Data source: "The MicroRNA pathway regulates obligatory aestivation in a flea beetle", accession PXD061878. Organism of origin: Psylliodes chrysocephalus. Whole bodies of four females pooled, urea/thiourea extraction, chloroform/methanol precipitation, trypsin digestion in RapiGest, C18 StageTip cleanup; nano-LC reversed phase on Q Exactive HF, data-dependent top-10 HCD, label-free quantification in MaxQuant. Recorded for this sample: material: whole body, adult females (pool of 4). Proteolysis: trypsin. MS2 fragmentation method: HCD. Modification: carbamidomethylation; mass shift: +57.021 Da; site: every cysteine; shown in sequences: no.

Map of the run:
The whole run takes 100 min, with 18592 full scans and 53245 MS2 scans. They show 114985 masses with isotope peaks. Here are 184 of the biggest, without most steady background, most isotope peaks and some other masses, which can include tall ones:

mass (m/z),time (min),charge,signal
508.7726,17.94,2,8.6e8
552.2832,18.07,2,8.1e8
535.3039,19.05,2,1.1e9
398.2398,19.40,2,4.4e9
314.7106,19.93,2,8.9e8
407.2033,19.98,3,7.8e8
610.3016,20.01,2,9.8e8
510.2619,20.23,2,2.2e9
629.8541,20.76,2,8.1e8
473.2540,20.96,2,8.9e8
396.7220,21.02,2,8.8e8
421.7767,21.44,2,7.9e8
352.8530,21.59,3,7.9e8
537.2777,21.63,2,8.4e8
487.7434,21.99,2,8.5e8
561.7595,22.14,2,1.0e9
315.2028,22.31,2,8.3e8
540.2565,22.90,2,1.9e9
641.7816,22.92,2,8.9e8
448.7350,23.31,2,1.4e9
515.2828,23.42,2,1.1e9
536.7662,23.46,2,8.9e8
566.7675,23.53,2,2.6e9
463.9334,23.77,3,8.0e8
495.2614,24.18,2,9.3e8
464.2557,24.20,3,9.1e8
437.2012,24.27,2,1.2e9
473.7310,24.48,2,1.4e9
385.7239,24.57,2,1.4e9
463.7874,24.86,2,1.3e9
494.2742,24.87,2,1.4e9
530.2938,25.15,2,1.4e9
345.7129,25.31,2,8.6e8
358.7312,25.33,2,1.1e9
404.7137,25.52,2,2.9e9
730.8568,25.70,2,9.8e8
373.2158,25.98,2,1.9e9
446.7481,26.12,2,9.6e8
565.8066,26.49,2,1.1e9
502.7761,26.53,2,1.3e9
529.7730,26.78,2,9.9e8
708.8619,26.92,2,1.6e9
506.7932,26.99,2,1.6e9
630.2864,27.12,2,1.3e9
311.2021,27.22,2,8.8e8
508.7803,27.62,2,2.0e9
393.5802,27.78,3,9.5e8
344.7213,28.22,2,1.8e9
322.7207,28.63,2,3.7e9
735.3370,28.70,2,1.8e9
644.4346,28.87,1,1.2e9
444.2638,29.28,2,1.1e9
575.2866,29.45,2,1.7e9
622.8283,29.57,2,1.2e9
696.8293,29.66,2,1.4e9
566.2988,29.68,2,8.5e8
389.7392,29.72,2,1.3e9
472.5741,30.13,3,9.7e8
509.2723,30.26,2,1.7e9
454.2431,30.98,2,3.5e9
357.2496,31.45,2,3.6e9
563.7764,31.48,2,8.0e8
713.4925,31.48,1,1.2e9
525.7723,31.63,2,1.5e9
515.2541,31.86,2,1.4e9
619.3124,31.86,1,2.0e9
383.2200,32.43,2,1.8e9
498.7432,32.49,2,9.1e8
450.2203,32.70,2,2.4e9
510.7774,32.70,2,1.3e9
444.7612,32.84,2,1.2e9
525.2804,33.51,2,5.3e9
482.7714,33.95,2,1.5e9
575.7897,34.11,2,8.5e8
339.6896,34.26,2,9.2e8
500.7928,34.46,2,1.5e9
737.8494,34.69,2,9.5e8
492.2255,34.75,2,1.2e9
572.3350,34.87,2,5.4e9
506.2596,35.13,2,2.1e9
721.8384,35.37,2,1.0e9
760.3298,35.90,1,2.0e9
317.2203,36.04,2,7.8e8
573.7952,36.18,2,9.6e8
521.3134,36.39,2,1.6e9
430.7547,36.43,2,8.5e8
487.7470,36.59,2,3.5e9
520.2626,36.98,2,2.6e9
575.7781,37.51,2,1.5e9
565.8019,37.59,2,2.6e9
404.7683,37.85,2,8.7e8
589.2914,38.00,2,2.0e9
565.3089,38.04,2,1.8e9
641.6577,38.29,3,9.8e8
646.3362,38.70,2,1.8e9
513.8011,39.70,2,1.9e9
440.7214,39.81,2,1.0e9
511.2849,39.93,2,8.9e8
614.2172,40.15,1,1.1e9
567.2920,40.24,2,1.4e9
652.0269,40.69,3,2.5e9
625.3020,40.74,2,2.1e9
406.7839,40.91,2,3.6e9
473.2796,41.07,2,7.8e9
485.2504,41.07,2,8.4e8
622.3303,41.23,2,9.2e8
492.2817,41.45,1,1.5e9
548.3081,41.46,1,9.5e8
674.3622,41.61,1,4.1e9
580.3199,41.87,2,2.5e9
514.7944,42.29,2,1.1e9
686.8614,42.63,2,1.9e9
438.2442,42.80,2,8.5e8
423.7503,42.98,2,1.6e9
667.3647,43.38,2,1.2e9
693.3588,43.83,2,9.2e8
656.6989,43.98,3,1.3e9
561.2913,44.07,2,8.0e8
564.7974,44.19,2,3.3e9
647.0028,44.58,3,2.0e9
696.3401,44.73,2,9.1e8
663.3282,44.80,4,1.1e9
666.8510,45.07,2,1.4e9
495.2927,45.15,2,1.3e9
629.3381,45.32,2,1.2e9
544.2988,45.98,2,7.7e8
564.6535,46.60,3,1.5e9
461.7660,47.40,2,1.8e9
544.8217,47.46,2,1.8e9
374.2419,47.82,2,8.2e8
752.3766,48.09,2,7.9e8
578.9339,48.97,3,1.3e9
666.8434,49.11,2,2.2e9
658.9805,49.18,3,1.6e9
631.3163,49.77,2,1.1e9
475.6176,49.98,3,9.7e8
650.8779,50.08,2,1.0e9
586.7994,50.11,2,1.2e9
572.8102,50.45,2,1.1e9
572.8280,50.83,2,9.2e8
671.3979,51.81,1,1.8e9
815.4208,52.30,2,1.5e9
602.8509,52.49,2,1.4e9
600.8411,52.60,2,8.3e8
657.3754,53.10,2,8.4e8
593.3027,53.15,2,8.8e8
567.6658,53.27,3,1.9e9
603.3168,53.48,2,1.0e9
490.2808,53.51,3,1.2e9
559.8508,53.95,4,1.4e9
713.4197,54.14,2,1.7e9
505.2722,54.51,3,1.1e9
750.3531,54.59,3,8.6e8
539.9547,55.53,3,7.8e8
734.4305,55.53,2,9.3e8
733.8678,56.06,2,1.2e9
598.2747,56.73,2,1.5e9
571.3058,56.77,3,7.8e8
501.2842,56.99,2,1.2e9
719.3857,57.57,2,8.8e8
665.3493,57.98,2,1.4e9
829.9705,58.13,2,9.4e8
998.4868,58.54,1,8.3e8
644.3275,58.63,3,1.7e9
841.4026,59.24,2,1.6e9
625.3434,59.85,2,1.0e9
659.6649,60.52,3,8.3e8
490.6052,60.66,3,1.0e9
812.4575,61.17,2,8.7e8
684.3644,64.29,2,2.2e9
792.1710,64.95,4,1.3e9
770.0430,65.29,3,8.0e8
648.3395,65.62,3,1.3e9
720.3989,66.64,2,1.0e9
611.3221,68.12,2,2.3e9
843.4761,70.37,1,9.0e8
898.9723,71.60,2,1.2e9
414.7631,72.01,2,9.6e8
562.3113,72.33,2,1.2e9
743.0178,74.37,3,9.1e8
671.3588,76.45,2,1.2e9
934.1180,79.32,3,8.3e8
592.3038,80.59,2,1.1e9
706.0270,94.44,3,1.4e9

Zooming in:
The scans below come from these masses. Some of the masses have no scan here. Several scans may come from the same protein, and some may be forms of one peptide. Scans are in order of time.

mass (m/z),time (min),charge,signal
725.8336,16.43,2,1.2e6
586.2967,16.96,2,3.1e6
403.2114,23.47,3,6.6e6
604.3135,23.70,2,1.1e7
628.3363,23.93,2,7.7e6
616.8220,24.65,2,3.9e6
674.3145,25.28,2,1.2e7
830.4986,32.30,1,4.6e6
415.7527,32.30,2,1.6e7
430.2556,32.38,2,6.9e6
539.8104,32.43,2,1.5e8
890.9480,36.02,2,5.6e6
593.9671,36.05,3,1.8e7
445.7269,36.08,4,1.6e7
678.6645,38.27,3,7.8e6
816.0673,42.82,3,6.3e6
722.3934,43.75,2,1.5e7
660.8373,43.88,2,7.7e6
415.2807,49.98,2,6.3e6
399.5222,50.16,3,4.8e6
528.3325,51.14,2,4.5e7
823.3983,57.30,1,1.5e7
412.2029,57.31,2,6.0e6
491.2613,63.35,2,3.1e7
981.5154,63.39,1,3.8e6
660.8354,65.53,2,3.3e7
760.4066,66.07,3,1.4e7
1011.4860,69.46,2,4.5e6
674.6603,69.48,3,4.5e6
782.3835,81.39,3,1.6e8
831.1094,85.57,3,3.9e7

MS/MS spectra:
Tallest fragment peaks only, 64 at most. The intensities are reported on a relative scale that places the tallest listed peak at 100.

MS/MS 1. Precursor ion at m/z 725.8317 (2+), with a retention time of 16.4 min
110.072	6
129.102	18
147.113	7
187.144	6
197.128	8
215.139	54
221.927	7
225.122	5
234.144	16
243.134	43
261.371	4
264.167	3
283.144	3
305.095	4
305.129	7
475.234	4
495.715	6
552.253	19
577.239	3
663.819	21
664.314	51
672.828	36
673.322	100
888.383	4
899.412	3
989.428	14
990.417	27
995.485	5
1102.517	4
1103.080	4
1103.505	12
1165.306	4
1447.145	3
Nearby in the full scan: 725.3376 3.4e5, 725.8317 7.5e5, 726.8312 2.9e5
Interpretation: unknown

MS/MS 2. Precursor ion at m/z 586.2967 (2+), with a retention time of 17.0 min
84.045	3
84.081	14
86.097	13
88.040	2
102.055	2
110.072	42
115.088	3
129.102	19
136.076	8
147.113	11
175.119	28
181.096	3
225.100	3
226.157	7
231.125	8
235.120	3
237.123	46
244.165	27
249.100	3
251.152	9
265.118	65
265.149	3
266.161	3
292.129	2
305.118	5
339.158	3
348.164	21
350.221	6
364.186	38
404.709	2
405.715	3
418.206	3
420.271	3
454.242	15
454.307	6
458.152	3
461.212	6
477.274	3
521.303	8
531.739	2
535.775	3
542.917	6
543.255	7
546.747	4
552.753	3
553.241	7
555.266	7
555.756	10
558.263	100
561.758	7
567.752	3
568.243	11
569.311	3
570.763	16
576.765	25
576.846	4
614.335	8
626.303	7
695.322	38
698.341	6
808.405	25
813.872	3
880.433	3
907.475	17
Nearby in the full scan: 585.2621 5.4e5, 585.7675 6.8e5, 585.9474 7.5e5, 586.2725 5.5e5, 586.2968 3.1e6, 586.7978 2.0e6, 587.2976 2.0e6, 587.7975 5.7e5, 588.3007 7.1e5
Interpretation: TYVLHPGNDR
Confidence: near certain, 99%
From: Uncharacterized protein (PSYICH_LOCUS5784, A0A9P0CVK7)
Peak assignments:
86.097 L/I immonium
88.040 D immonium
110.072 H immonium
136.076 Y immonium
175.119 y1
235.120 internal HP
237.123 a2
251.152 internal LH
265.118 b2
339.158 y6-H2O 2+
348.164 y6 2+
350.221 internal VLH
364.186 b3
404.709 y7 2+
454.242 y8 2+
461.212 y4
477.274 b4
535.775 y9 2+
558.263 y5
614.335 b5
695.322 y6
808.405 y7
907.475 y8

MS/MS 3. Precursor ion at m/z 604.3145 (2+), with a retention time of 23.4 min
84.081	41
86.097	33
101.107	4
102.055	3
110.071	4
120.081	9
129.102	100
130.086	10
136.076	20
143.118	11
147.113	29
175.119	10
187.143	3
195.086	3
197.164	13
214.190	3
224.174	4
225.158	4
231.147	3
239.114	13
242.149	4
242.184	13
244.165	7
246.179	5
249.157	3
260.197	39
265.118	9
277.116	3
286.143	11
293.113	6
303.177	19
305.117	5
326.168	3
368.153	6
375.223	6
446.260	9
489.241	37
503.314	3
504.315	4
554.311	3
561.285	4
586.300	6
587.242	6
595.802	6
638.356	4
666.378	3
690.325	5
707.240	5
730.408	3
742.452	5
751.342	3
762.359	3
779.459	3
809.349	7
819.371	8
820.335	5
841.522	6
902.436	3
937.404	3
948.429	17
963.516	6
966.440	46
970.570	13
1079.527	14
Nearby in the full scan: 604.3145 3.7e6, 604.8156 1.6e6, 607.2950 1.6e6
Interpretation: KIFEEDADLK
Confidence: near certain, 99%
From: Serpin domain-containing protein (PSYICH_LOCUS9329, A0A9P0GEL1)
Peak assignments:
84.081 K-NH3 immonium
86.097 L/I immonium
101.107 a1
102.055 E immonium
120.081 F immonium
129.102 y1-H2O
130.086 y1-NH3
147.113 y1
214.190 a2
224.174 b2-H2O
225.158 b2-NH3
242.184 b2
260.197 y2
375.223 y3
446.260 y4
561.285 y5
595.802 parent-NH3 2+
690.325 y6
762.359 b6
819.371 y7
948.429 b8
966.440 y8
1079.527 y9

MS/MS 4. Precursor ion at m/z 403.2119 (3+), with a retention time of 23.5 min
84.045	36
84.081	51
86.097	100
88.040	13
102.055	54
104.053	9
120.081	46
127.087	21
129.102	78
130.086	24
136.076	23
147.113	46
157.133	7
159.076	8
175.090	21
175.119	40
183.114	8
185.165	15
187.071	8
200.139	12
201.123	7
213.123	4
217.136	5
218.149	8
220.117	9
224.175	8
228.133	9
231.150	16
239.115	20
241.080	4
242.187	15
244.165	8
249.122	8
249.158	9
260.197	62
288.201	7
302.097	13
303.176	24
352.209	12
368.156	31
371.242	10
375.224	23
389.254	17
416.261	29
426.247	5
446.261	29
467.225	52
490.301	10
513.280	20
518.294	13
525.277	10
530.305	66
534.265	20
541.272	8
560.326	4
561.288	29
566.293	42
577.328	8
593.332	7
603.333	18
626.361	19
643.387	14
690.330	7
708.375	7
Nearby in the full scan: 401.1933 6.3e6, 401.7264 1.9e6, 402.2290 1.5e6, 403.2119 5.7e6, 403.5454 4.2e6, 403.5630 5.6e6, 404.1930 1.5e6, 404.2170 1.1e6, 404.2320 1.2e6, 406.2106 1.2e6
Same neutral mass as scan 3, at another charge and at about the same time. Recurring here: scan 3's b2, y1, y2, y3, y4, y5 and y6.
Interpretation: KIFEEDADLK
Confidence: near certain, 99%
From: Serpin domain-containing protein (PSYICH_LOCUS9329, A0A9P0GEL1)
Peak assignments:
84.045 E-H2O immonium
84.081 K-NH3 immonium
86.097 L/I immonium
88.040 D immonium
102.055 E immonium
120.081 F immonium
129.102 y1-H2O
130.086 y1-NH3
147.113 y1
224.175 b2-H2O
242.187 b2
260.197 y2
302.097 internal DAD
371.242 b3-H2O
375.224 y3
389.254 b3
446.261 y4
490.301 a4
518.294 b4
561.288 y5
690.330 y6
Another precursor seems to contribute: THEVVLNLQR [z=3] - y1 175.119, b2 239.115, y2 303.176, b3 368.156, y3 416.261, b4 467.225, y4 530.305, b5 566.293, y5 643.387

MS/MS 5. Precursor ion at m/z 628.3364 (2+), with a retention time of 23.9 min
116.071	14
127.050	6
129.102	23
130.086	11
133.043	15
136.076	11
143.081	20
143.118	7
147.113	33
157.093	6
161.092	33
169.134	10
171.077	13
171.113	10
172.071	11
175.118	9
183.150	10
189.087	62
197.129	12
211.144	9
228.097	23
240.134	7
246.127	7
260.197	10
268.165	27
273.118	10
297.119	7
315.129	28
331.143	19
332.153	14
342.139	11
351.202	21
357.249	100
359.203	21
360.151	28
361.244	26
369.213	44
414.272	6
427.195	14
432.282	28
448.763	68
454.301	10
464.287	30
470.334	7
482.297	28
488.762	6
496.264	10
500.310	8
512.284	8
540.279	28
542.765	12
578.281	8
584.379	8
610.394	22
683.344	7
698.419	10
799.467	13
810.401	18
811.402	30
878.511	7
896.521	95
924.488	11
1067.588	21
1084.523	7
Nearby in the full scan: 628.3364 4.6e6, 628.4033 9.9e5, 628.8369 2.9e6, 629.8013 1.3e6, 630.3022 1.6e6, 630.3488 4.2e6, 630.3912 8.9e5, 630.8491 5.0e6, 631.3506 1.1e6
Interpretation: STGNPTNNIPIK
Confidence: near certain, 99%
From: endo-polygalacturonase (PSYICH_LOCUS1792, A0A9P0CLN2)
Peak assignments:
129.102 y1-H2O
130.086 y1-NH3
147.113 y1
161.092 a2
171.077 b2-H2O
172.071 internal GN
183.150 internal IP-CO
189.087 b2
211.144 internal IP
228.097 b3-H2O
260.197 y2
273.118 internal TGN
342.139 b4-H2O
357.249 y3
360.151 b4
427.195 internal NPTN
448.763 y8 2+
470.334 y4
540.279 internal PTNNI
584.379 y5
698.419 y6
799.467 y7
878.511 y8-H2O
896.521 y8
1067.588 y10
Another precursor seems to contribute: VACIGAWHPSR [z=2] - b2 171.113, y1 175.118, b3 331.143, y3 359.203, y4 496.264, y7 810.401

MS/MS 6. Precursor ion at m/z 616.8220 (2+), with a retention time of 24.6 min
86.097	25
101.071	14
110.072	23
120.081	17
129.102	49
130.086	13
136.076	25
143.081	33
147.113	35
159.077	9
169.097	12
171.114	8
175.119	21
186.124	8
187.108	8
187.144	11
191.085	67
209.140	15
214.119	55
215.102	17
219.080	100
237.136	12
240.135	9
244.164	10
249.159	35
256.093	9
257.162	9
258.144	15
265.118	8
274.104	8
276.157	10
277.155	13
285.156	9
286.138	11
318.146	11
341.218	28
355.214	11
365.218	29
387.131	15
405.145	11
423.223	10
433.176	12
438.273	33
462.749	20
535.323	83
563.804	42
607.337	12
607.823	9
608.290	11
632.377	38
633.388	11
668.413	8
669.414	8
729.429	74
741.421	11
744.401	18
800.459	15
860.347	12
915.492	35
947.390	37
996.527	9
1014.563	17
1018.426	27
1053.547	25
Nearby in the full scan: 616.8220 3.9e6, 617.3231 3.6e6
Interpretation: SMVDAPPPPPPK
Confidence: near certain, 99%
From: Serpin domain-containing protein (PSYICH_LOCUS9329, A0A9P0GEL1)
Peak assignments:
129.102 y1-H2O
130.086 y1-NH3
147.113 y1
169.097 internal AP
187.108 internal VD-CO
191.085 a2
215.102 internal VD
219.080 b2
244.164 y2
286.138 internal VDA
318.146 b3
341.218 y3
365.218 y7 2+
433.176 b4
438.273 y4
535.323 y5
632.377 y6
729.429 y7
800.459 y8
915.492 y9
1014.563 y10
Another precursor seems to contribute: GGVASCNYFEK [z=2] - b3 214.119, y2 276.157, b4 285.156, y3 423.223, y7 947.390, y8 1018.426

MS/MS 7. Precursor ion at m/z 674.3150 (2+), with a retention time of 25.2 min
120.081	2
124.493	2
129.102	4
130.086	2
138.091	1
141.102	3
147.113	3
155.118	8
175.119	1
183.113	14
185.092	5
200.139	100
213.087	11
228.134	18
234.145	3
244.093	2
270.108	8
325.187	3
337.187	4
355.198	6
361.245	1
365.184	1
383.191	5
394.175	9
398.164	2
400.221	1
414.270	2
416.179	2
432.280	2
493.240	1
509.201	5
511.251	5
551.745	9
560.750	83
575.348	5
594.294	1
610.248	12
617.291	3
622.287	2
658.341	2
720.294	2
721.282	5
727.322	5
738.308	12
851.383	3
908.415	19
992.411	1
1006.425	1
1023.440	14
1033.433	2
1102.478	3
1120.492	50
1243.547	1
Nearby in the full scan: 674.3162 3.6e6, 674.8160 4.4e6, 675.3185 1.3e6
Interpretation: NLPDGLQTDCSK
Confidence: near certain, 99%
From: Uncharacterized protein (PSYICH_LOCUS12984, A0A9P0GGJ4)
Peak assignments:
129.102 y1-H2O
130.086 y1-NH3
147.113 y1
185.092 internal PD-CO
200.139 a2
213.087 internal PD
228.134 b2
234.145 y2
270.108 internal PDG
325.187 b3
383.191 internal LPDG
394.175 y3
400.221 internal GLQT
509.201 y4
511.251 internal PDGLQ
551.745 y10-H2O 2+
560.750 y10 2+
610.248 y5
617.291 y11 2+
720.294 y6-H2O
721.282 y6-NH3
738.308 y6
908.415 y8
1023.440 y9
1102.478 y10-H2O
1120.492 y10

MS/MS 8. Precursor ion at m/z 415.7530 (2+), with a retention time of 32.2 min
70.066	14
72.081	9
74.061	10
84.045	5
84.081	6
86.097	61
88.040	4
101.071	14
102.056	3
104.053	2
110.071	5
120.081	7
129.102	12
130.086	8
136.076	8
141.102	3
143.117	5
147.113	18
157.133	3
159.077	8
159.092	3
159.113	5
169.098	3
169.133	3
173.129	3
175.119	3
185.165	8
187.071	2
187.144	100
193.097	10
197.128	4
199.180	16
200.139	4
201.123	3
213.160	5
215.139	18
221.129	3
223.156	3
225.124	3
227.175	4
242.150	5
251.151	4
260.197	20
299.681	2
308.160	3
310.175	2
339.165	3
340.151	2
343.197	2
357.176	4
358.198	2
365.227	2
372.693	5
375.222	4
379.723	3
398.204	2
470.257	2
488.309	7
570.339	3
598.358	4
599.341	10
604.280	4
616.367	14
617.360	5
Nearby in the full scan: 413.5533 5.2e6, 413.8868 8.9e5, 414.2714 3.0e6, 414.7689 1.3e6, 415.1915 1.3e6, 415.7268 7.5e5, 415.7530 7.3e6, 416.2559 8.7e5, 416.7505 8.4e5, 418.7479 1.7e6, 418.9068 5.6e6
Interpretation: TLQLDLK
Confidence: near certain, 99%
From: endo-polygalacturonase (PSYICH_LOCUS1792, A0A9P0CLN2)
Peak assignments:
74.061 a1
84.045 Q-NH3 immonium
84.081 K-NH3 immonium
86.097 L/I immonium
88.040 D immonium
101.071 Q immonium
129.102 y1-H2O
130.086 y1-NH3
147.113 y1
187.144 a2
197.128 b2-H2O
215.139 b2
242.150 internal LQ
260.197 y2
299.681 y5-H2O 2+
343.197 b3
357.176 internal QLD
358.198 y3-NH3
365.227 y6 2+
375.222 y3
470.257 internal LQLD
488.309 y4
598.358 y5-H2O
599.341 y5-NH3
616.367 y5

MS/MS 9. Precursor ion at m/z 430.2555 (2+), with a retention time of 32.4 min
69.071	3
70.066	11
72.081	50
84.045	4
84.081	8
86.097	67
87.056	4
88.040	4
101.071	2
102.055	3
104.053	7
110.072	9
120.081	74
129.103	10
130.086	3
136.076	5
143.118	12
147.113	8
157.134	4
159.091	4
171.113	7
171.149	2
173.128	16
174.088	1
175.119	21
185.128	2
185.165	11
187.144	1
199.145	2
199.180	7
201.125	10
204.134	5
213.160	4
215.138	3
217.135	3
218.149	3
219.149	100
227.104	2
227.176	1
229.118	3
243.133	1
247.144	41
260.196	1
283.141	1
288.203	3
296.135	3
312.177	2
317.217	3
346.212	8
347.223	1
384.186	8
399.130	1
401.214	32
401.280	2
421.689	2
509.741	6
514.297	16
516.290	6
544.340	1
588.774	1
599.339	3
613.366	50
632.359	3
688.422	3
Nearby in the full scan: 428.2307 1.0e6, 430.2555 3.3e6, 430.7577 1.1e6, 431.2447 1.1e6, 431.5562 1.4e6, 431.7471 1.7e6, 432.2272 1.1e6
Interpretation: FVVIPER
Confidence: very likely, 90%
From: 39S ribosomal protein L41, mitochondrial (PSYICH_LOCUS11456, A0A9P0GH24)
Peak assignments:
70.066 P immonium
72.081 V immonium
84.045 E-H2O immonium
86.097 L/I immonium
102.055 E immonium
120.081 F immonium
171.149 internal VV-CO
175.119 y1
185.165 internal VI-CO
199.145 internal VV
213.160 internal VI
219.149 a2
227.104 internal PE
247.144 b2
346.212 b3
384.186 y3-NH3
401.214 y3
514.297 y4
613.366 y5

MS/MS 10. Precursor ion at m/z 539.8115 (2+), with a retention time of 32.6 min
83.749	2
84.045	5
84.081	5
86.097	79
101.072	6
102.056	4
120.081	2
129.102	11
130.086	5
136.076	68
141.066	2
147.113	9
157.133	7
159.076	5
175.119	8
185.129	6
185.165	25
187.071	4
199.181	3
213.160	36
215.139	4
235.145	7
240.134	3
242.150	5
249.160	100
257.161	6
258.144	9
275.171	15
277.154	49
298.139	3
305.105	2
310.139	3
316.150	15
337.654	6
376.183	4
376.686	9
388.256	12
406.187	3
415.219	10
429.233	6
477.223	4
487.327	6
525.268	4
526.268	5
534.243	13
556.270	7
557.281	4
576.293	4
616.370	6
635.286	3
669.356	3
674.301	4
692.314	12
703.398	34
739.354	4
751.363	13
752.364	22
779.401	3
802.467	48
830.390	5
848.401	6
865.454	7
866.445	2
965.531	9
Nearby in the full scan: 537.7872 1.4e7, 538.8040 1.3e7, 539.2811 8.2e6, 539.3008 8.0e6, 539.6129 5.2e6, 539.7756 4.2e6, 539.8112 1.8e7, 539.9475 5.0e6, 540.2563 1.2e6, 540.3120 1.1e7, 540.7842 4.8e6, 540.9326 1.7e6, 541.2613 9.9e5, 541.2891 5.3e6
Interpretation: LYVSEVIQK
Confidence: near certain, 99%
From: Serpin domain-containing protein (PSYICH_LOCUS9329, A0A9P0GEL1)
Peak assignments:
84.045 E-H2O immonium
84.081 K-NH3 immonium
86.097 L/I immonium
101.072 Q immonium
102.056 E immonium
129.102 y1-H2O
130.086 y1-NH3
136.076 Y immonium
147.113 y1
185.165 internal VI-CO
213.160 internal VI
242.150 internal IQ
249.160 a2
257.161 y2-H2O
258.144 y2-NH3
275.171 y2
277.154 b2
298.139 internal VSE-H2O
316.150 internal VSE
388.256 y3
415.219 internal VSEV
429.233 internal SEVI
487.327 y4
616.370 y5
703.398 y6
802.467 y7
965.531 y8

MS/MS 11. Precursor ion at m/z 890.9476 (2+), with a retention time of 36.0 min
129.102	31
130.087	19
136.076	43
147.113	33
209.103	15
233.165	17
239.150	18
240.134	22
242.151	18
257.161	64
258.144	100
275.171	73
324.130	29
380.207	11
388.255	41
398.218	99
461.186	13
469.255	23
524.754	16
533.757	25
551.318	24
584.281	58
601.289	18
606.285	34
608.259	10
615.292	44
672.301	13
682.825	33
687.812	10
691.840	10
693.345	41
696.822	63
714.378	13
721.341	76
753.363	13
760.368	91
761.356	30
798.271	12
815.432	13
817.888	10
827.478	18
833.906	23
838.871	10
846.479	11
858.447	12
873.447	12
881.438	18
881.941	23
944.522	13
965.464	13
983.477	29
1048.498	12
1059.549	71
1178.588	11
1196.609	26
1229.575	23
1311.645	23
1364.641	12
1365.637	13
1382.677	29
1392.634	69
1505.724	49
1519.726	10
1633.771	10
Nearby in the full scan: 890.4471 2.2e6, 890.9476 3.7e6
Interpretation: IFHADHPFTYYIQK with an M+1 precursor
Confidence: near certain, 99%
From: Serpin domain-containing protein (PSYICH_LOCUS9329, A0A9P0GEL1)
Peak assignments:
129.102 y1-H2O
130.087 y1-NH3
136.076 Y immonium
147.113 y1
209.103 internal HA
233.165 a2
242.151 internal IQ
257.161 y2-H2O
258.144 y2-NH3
275.171 y2
324.130 internal HAD
380.207 b3-H2O
388.255 y3
398.218 b3
461.186 internal HADH
469.255 b4
524.754 b9-H2O 2+
533.757 b9 2+
551.318 y4
584.281 b5
606.285 b10-H2O 2+
615.292 b10 2+
672.301 internal PFTYY
687.812 b11-H2O 2+
691.840 y11 2+
693.345 a6
696.822 b11 2+
714.378 y5
721.341 b6
753.363 b12 2+
760.368 y12 2+
815.432 y6
833.906 y13 2+
881.438 parent-H2O 2+
881.941 parent-NH3 2+
965.464 b8
1048.498 b9-H2O
1059.549 y8
1178.588 y9-H2O
1196.609 y9
1229.575 b10
1311.645 y10
1364.641 a11
1365.637 y11-NH3
1382.677 y11
1392.634 b11
1505.724 b12
1519.726 y12
1633.771 b13

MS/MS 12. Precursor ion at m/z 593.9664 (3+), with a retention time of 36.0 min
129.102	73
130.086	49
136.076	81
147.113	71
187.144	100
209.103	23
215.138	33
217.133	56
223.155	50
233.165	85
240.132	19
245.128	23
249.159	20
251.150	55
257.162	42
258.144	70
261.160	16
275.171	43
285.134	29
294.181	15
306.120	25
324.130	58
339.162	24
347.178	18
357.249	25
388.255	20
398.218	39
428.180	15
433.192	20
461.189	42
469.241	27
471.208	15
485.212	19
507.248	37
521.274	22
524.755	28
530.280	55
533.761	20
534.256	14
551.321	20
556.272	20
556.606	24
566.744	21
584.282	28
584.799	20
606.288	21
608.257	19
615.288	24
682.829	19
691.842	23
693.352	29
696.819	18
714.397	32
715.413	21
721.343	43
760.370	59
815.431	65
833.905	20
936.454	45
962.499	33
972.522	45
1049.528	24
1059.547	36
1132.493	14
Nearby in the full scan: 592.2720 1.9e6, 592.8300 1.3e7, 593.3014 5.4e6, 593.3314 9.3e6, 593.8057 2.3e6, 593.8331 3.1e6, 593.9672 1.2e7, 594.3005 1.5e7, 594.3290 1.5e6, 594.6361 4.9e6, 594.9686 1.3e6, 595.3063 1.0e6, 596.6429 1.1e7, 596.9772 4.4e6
Interpretation: IFHADHPFTYYIQK
Confidence: near certain, 99%
From: Serpin domain-containing protein (PSYICH_LOCUS9329, A0A9P0GEL1)
Peak assignments:
129.102 y1-H2O
130.086 y1-NH3
136.076 Y immonium
147.113 y1
209.103 internal HA
217.133 internal PF-CO
233.165 a2
245.128 internal PF
257.162 y2-H2O
258.144 y2-NH3
261.160 b2
275.171 y2
285.134 internal FH
324.130 internal HAD
388.255 y3
398.218 b3
428.180 internal TYY
461.189 internal HADH
507.248 y12 3+
521.274 y8-H2O 2+
524.755 b9-H2O 2+
530.280 y8 2+
533.761 b9 2+
551.321 y4
556.272 y13 3+
556.606 y13 3+ iso1
584.282 b5
606.288 b10-H2O 2+
615.288 b10 2+
682.829 y11-H2O 2+
691.842 y11 2+
693.352 a6
696.819 b11 2+
721.343 b6
760.370 y12 2+
815.431 y6
833.905 y13 2+
962.499 y7
1059.547 y8

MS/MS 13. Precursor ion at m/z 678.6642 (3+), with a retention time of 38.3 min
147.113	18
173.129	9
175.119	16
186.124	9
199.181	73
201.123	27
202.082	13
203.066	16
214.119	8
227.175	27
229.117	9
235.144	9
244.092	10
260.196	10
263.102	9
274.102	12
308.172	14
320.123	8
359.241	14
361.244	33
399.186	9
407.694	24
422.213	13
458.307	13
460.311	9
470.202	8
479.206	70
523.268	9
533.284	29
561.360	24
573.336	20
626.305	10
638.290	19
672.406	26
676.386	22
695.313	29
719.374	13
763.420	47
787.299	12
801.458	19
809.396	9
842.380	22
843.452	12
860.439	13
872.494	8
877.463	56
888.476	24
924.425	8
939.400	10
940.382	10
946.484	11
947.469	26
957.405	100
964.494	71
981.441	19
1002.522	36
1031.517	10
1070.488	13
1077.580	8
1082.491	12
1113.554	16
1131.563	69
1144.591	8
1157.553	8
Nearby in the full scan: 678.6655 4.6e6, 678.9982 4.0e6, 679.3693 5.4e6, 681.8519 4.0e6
Interpretation: LGHNTDGFDLSNSDTVTIK
Confidence: near certain, 99%
From: a variant or close relative of endo-polygalacturonase (PSYICH_LOCUS1792, A0A9P0CLN2)
Peak assignments:
147.113 y1
173.129 internal LS-CO
201.123 internal LS
202.082 internal SN
203.066 internal SD
229.117 internal DL
260.196 y2
263.102 internal FD
274.102 internal TDG
308.172 b3
320.123 internal DGF
361.244 y3
422.213 b4
460.311 y4
470.202 b9-H2O 2+
479.206 b9 2+
561.360 y5
638.290 b6
676.386 y6
695.313 b7
763.420 y7
842.380 b8
860.439 y8-NH3
877.463 y8
939.400 b9-H2O
940.382 b9-NH3
946.484 y9-H2O
947.469 y9-NH3
957.405 b9
964.494 y9
1070.488 b10
1077.580 y10
Another precursor seems to contribute: LIENSEVDVAIR [z=2] - y1 175.119, b2 227.175, y3 359.241, y4 458.307, y5 573.336, y6 672.406, y8 888.476, y9 1002.522, y10 1131.563

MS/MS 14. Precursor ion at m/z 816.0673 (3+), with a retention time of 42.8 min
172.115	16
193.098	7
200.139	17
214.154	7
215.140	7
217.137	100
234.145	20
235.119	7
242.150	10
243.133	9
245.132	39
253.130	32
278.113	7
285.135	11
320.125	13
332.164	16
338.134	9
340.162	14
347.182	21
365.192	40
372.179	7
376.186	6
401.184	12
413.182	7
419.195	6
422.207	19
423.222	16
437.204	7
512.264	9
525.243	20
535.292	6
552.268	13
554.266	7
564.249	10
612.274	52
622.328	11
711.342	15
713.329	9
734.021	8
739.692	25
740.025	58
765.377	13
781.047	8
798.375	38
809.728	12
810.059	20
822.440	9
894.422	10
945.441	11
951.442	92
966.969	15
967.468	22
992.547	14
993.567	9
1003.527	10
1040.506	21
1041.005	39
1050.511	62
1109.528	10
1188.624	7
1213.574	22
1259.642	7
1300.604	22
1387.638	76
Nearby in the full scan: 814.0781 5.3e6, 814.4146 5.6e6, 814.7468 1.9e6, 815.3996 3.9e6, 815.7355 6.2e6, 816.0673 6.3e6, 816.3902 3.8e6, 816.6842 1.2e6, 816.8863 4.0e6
Interpretation: NLHFSNLQCSGGHGLSLSIGMSK with an M+2 precursor
Confidence: very likely, 90%
From: endo-polygalacturonase (PSYICH_LOCUS1792, A0A9P0CLN2)
Peak assignments:
200.139 a2
234.145 y2
347.182 b3-H2O
365.192 b3
422.207 y4
512.264 b4
535.292 y5
622.328 y6
739.692 y21 3+
740.025 y21 3+ iso1
809.728 parent-NH3 3+
810.059 parent-NH3 3+ iso1
822.440 y8
966.969 y19 2+
967.468 y19 2+ iso1
992.547 y10
1040.506 b20 2+
1041.005 b20 2+ iso1

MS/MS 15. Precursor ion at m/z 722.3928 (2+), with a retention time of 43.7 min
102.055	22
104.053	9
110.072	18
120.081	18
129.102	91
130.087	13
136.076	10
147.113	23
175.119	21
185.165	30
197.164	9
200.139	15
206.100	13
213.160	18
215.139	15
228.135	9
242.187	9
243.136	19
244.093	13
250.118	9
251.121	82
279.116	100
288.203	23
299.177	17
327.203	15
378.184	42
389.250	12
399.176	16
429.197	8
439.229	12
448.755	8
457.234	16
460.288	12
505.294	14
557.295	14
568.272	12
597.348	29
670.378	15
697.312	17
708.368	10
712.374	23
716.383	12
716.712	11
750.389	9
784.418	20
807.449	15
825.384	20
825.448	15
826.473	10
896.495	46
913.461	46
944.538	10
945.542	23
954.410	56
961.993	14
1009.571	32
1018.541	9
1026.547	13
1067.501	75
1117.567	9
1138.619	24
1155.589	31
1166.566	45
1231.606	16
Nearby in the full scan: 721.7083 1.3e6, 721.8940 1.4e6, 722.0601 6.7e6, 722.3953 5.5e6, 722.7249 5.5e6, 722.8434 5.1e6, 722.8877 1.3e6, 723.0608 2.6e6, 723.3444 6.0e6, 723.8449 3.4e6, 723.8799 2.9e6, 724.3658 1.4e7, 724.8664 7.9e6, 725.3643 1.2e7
Interpretation: not identified

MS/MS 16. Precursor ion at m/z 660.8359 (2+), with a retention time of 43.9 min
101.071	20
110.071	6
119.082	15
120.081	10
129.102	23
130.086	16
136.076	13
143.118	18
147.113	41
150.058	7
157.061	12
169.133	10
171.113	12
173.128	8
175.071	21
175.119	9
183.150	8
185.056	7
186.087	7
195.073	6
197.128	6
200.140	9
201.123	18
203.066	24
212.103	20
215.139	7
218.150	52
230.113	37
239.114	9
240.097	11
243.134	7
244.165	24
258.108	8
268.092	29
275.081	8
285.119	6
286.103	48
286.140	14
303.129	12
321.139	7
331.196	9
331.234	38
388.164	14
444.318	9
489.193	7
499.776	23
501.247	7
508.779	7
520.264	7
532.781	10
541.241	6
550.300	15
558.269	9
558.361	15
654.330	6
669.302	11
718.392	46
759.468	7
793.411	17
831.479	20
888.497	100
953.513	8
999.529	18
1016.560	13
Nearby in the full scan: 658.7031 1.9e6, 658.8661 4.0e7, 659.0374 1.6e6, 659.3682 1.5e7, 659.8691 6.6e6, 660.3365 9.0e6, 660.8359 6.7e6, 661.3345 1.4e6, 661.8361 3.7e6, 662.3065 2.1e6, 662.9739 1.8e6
Interpretation: DSTQGLCNILAK with an M+1 precursor
Confidence: near certain, 99%
From: Uncharacterized protein (PSYICH_LOCUS938, A0A9P0CA98)
Peak assignments:
101.071 Q immonium
129.102 y1-H2O
130.086 y1-NH3
143.118 internal GL-CO
147.113 y1
171.113 internal GL
175.071 a2
185.056 b2-H2O
186.087 internal QG
200.140 y2-H2O
201.123 y2-NH3
203.066 b2
212.103 internal TQ-H2O
218.150 y2
230.113 internal TQ
275.081 internal CN
286.103 b3-H2O
331.234 y3
388.164 internal LCN
444.318 y4
489.193 b5
501.247 internal LCNI
508.779 y9 2+
550.300 y10-H2O 2+
558.361 y5
718.392 y6
831.479 y7
888.497 y8
999.529 y9-NH3
1016.560 y9

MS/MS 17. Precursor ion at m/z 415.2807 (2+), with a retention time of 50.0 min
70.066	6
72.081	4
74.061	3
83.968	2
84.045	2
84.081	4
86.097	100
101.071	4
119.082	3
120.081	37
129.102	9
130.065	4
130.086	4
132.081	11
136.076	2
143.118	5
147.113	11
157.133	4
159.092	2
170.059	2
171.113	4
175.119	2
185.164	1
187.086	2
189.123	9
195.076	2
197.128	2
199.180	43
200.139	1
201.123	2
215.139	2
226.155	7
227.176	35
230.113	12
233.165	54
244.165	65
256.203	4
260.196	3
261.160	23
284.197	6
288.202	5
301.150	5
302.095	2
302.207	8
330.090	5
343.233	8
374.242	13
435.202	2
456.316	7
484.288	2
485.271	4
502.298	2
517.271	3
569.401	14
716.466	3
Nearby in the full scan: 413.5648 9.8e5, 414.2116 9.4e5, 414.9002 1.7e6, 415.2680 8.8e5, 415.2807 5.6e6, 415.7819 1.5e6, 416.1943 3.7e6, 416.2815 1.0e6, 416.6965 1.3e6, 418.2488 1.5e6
Interpretation: LFILVPK
Confidence: near certain, 99%
From: Stimulator of interferon genes protein (PSYICH_LOCUS6411, A0A9P0CRF8)
Peak assignments:
70.066 P immonium
72.081 V immonium
84.081 K-NH3 immonium
86.097 L/I immonium
120.081 F immonium
129.102 y1-H2O
130.086 y1-NH3
147.113 y1
197.128 internal VP
199.180 internal IL-CO
226.155 y2-H2O
227.176 internal IL
233.165 a2
244.165 y2
261.160 b2
343.233 y3
374.242 b3
456.316 y4
569.401 y5
716.466 y6

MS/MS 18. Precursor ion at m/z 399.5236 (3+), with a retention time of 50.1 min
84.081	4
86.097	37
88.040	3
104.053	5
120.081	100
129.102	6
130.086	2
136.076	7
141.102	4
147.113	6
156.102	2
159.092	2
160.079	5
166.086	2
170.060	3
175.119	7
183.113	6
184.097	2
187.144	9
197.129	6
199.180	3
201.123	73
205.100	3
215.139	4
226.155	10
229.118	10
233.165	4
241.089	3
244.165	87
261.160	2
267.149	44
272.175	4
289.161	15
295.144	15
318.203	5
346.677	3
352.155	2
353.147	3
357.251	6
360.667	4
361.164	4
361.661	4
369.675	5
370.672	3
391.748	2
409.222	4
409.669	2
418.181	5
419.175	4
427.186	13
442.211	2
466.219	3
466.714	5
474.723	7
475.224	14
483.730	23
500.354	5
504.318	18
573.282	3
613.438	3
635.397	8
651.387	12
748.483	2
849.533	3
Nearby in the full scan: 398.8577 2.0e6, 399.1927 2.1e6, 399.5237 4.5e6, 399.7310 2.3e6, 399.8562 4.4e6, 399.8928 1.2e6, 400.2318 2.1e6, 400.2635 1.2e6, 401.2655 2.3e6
Interpretation: no reliable match

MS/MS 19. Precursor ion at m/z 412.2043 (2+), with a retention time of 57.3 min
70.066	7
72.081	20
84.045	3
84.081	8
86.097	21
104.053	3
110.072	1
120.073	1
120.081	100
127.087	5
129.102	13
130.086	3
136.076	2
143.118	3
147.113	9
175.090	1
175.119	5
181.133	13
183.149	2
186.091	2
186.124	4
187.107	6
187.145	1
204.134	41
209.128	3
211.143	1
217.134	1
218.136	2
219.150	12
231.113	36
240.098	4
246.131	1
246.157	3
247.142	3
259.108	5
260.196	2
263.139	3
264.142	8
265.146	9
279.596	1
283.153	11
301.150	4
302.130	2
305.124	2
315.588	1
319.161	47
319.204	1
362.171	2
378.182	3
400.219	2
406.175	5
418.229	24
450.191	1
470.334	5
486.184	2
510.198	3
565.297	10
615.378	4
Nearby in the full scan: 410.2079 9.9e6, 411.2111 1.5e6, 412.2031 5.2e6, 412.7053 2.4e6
Interpretation: (pyro)-QFFVDGK
Confidence: near certain, 99%
From: Uncharacterized protein (PSYICH_LOCUS938, A0A9P0CA98)
Peak assignments:
72.081 V immonium
84.045 a1
84.081 K-NH3 immonium
120.081 F immonium
129.102 y1-H2O
130.086 y1-NH3
147.113 y1
186.124 y2-H2O
187.107 y2-NH3
204.134 y2
219.150 internal FV-CO
231.113 a2
247.142 internal FV
259.108 b2
283.153 y5 2+
301.150 y3-H2O
319.161 y3
362.171 internal FVD
378.182 a3
400.219 y4-H2O
406.175 b3
418.229 y4
565.297 y5

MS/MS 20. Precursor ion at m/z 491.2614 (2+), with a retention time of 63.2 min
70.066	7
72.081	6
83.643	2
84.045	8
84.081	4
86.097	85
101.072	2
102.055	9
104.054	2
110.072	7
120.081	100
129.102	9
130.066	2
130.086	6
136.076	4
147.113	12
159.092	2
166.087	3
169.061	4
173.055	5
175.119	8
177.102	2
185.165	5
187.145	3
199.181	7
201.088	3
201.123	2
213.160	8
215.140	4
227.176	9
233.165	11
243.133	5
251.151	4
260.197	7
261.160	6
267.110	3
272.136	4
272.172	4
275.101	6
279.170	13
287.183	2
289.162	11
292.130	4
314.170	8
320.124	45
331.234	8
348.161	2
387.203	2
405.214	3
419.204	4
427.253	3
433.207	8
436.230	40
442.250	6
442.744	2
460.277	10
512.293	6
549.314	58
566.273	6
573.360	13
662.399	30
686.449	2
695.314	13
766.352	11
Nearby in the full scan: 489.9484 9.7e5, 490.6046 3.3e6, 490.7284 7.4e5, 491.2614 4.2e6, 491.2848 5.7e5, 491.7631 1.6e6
Interpretation: DGFIIFGGR
Confidence: near certain, 99%
From: Serpin domain-containing protein (PSYICH_LOCUS9329, A0A9P0GEL1)
Peak assignments:
86.097 L/I immonium
120.081 F immonium
173.055 b2
175.119 y1
199.181 internal II-CO
227.176 internal II
233.165 internal FI-CO
261.160 internal FI
272.136 y3-NH3
289.162 y3
292.130 a3
320.124 b3
405.214 a4
419.204 y4-NH3
433.207 b4
436.230 y4
549.314 y5
662.399 y6

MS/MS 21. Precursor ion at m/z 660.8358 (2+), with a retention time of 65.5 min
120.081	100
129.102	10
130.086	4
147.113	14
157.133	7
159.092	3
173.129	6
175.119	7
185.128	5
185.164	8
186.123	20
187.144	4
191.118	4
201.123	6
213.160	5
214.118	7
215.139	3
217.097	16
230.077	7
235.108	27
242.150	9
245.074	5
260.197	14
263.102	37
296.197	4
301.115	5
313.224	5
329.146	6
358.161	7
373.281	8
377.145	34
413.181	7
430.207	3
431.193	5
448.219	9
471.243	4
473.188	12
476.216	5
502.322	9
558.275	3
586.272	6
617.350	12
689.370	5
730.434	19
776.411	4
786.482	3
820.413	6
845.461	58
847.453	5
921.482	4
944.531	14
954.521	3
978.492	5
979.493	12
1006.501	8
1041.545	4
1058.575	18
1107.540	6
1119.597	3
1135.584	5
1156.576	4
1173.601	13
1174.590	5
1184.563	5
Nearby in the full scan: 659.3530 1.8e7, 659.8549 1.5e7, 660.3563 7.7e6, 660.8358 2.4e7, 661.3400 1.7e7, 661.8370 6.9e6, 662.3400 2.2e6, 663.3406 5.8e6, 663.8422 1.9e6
Interpretation: FDNVDLDEILK
Confidence: near certain, 99%
From: Uncharacterized protein (PSYICH_LOCUS12984, A0A9P0GGJ4)
Peak assignments:
120.081 F immonium
129.102 y1-H2O
130.086 y1-NH3
147.113 y1
186.123 internal NV-CO
214.118 internal NV
230.077 internal DN
235.108 a2
260.197 y2
263.102 b2
329.146 internal DNV
358.161 internal LDE
373.281 y3
377.145 b3
448.219 a4
471.243 internal LDEI
473.188 internal DLDE
476.216 b4
502.322 y4
617.350 y5
730.434 y6
845.461 y7
944.531 y8
1041.545 y9-NH3
1058.575 y9
1156.576 y10-NH3
1173.601 y10

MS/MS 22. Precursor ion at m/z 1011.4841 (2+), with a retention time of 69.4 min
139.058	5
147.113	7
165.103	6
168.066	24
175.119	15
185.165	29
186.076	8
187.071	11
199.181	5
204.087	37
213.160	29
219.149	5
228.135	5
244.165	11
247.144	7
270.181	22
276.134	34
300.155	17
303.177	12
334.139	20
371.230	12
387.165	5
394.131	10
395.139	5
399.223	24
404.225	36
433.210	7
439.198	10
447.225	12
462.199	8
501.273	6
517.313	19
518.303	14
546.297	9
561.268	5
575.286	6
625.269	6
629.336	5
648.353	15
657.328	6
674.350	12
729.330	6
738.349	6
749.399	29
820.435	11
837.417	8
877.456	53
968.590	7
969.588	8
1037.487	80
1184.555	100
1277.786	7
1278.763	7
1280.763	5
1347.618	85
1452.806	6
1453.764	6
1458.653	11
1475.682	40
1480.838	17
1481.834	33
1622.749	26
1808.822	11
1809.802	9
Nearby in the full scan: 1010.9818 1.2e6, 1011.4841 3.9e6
Interpretation: VLGEFQYFCGATMLTQR with an M+1 precursor
Confidence: near certain, 99%
From: Uncharacterized protein (PSYICH_LOCUS938, A0A9P0CA98)
Peak assignments:
175.119 y1
185.165 a2
187.071 internal GE
213.160 b2
270.181 b3
276.134 internal FQ
300.155 internal LGE
303.177 y2
334.139 internal GEF
371.230 a4
399.223 b4
404.225 y3
439.198 internal FQY
447.225 internal LGEF
462.199 internal GEFQ
517.313 y4
546.297 b5
648.353 y5
657.328 b6-NH3
674.350 b6
729.330 y12-H2O 2+
738.349 y12 2+
749.399 y6
820.435 y7
837.417 b7
877.456 y8
1037.487 y9
1184.555 y10
1347.618 y11
1458.653 y12-NH3
1475.682 y12
1622.749 y13
1808.822 y15

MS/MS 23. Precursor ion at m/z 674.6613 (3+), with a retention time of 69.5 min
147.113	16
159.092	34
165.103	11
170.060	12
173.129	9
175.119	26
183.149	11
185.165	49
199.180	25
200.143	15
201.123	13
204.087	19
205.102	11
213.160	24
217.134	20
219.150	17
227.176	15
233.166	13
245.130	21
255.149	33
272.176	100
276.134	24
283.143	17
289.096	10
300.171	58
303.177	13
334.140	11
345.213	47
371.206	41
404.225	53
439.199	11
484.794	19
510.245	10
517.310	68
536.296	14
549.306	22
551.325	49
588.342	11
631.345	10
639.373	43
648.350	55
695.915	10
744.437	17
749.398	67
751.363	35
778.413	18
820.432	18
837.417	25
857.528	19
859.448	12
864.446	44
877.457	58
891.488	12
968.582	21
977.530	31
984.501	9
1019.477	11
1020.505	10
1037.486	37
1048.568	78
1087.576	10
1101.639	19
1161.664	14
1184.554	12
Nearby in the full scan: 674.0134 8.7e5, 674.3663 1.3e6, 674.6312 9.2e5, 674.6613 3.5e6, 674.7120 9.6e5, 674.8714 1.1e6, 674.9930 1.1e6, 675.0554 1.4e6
Interpretation: VLGEFQYFCGATMLTQR with an M+1 precursor
Confidence: near certain, 99%
From: Uncharacterized protein (PSYICH_LOCUS938, A0A9P0CA98)
Peak assignments:
175.119 y1
185.165 a2
213.160 b2
289.096 internal CGA
303.177 y2
334.140 internal GEF
404.225 y3
439.199 internal FQY
510.245 y9-H2O 2+
517.310 y4
648.350 y5
749.398 y6
820.432 y7
837.417 b7
859.448 y8-H2O
877.457 y8
1019.477 y9-H2O
1037.486 y9
1184.554 y10

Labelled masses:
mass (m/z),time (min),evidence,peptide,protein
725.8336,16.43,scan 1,unknown,-
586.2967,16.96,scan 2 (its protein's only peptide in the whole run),TYVLHPGNDR,Uncharacterized protein (A0A9P0CVK7) (rests on one peptide)
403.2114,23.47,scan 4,KIFEEDADLK,Serpin domain-containing protein (A0A9P0GEL1)
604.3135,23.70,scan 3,KIFEEDADLK,Serpin domain-containing protein (A0A9P0GEL1)
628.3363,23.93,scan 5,STGNPTNNIPIK,endo-polygalacturonase (A0A9P0CLN2)
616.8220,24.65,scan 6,SMVDAPPPPPPK,Serpin domain-containing protein (A0A9P0GEL1)
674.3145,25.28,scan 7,NLPDGLQTDCSK,Uncharacterized protein (A0A9P0GGJ4)
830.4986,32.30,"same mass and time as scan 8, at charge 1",TLQLDLK,endo-polygalacturonase (A0A9P0CLN2)
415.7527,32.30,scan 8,TLQLDLK,endo-polygalacturonase (A0A9P0CLN2)
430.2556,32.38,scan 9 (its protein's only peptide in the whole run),FVVIPER,"39S ribosomal protein L41, mitochondrial (A0A9P0GH24) (rests on one peptide)"
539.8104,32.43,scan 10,LYVSEVIQK,Serpin domain-containing protein (A0A9P0GEL1)
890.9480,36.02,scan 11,IFHADHPFTYYIQK with an M+1 precursor,Serpin domain-containing protein (A0A9P0GEL1)
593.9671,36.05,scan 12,IFHADHPFTYYIQK,Serpin domain-containing protein (A0A9P0GEL1)
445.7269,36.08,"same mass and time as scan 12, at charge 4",IFHADHPFTYYIQK,Serpin domain-containing protein (A0A9P0GEL1)
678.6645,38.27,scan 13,LGHNTDGFDLSNSDTVTIK,a variant or close relative of endo-polygalacturonase (A0A9P0CLN2)
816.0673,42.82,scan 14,NLHFSNLQCSGGHGLSLSIGMSK with an M+2 precursor,endo-polygalacturonase (A0A9P0CLN2)
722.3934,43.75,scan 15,unknown,-
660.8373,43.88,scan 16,DSTQGLCNILAK with an M+1 precursor,Uncharacterized protein (A0A9P0CA98)
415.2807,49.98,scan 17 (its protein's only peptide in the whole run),LFILVPK,Stimulator of interferon genes protein (A0A9P0CRF8) (rests on one peptide)
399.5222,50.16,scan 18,unknown,-
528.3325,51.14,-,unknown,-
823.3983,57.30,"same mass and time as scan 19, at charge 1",(pyro)-QFFVDGK,Uncharacterized protein (A0A9P0CA98)
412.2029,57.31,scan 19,(pyro)-QFFVDGK,Uncharacterized protein (A0A9P0CA98)
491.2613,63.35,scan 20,DGFIIFGGR,Serpin domain-containing protein (A0A9P0GEL1)
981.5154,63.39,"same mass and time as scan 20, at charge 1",DGFIIFGGR,Serpin domain-containing protein (A0A9P0GEL1)
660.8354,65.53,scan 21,FDNVDLDEILK,Uncharacterized protein (A0A9P0GGJ4)
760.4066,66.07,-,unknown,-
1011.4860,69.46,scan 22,VLGEFQYFCGATMLTQR with an M+1 precursor,Uncharacterized protein (A0A9P0CA98)
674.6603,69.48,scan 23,VLGEFQYFCGATMLTQR with an M+1 precursor,Uncharacterized protein (A0A9P0CA98)
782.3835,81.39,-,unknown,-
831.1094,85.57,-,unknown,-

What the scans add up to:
- Scans 3, 4, 6, 10, 11, 12 and 20: 5 peptides of Serpin domain-containing protein (PSYICH_LOCUS9329, A0A9P0GEL1). These scans cover residues 308-317, 326-334 and 359-393 of its 395 residues.
- Scans 5, 8, 13 and 14: 4 peptides of endo-polygalacturonase (PSYICH_LOCUS1792, A0A9P0CLN2) or of its close relatives.
- Scans 7 and 21: 2 peptides of Uncharacterized protein (PSYICH_LOCUS12984, A0A9P0GGJ4). These scans cover residues 25-35 and 63-74 of its 126 residues.
- Scans 16, 19, 22 and 23: 3 peptides of Uncharacterized protein (PSYICH_LOCUS938, A0A9P0CA98). These scans cover residues 519-525, 542-558 and 749-760 of its 782 residues.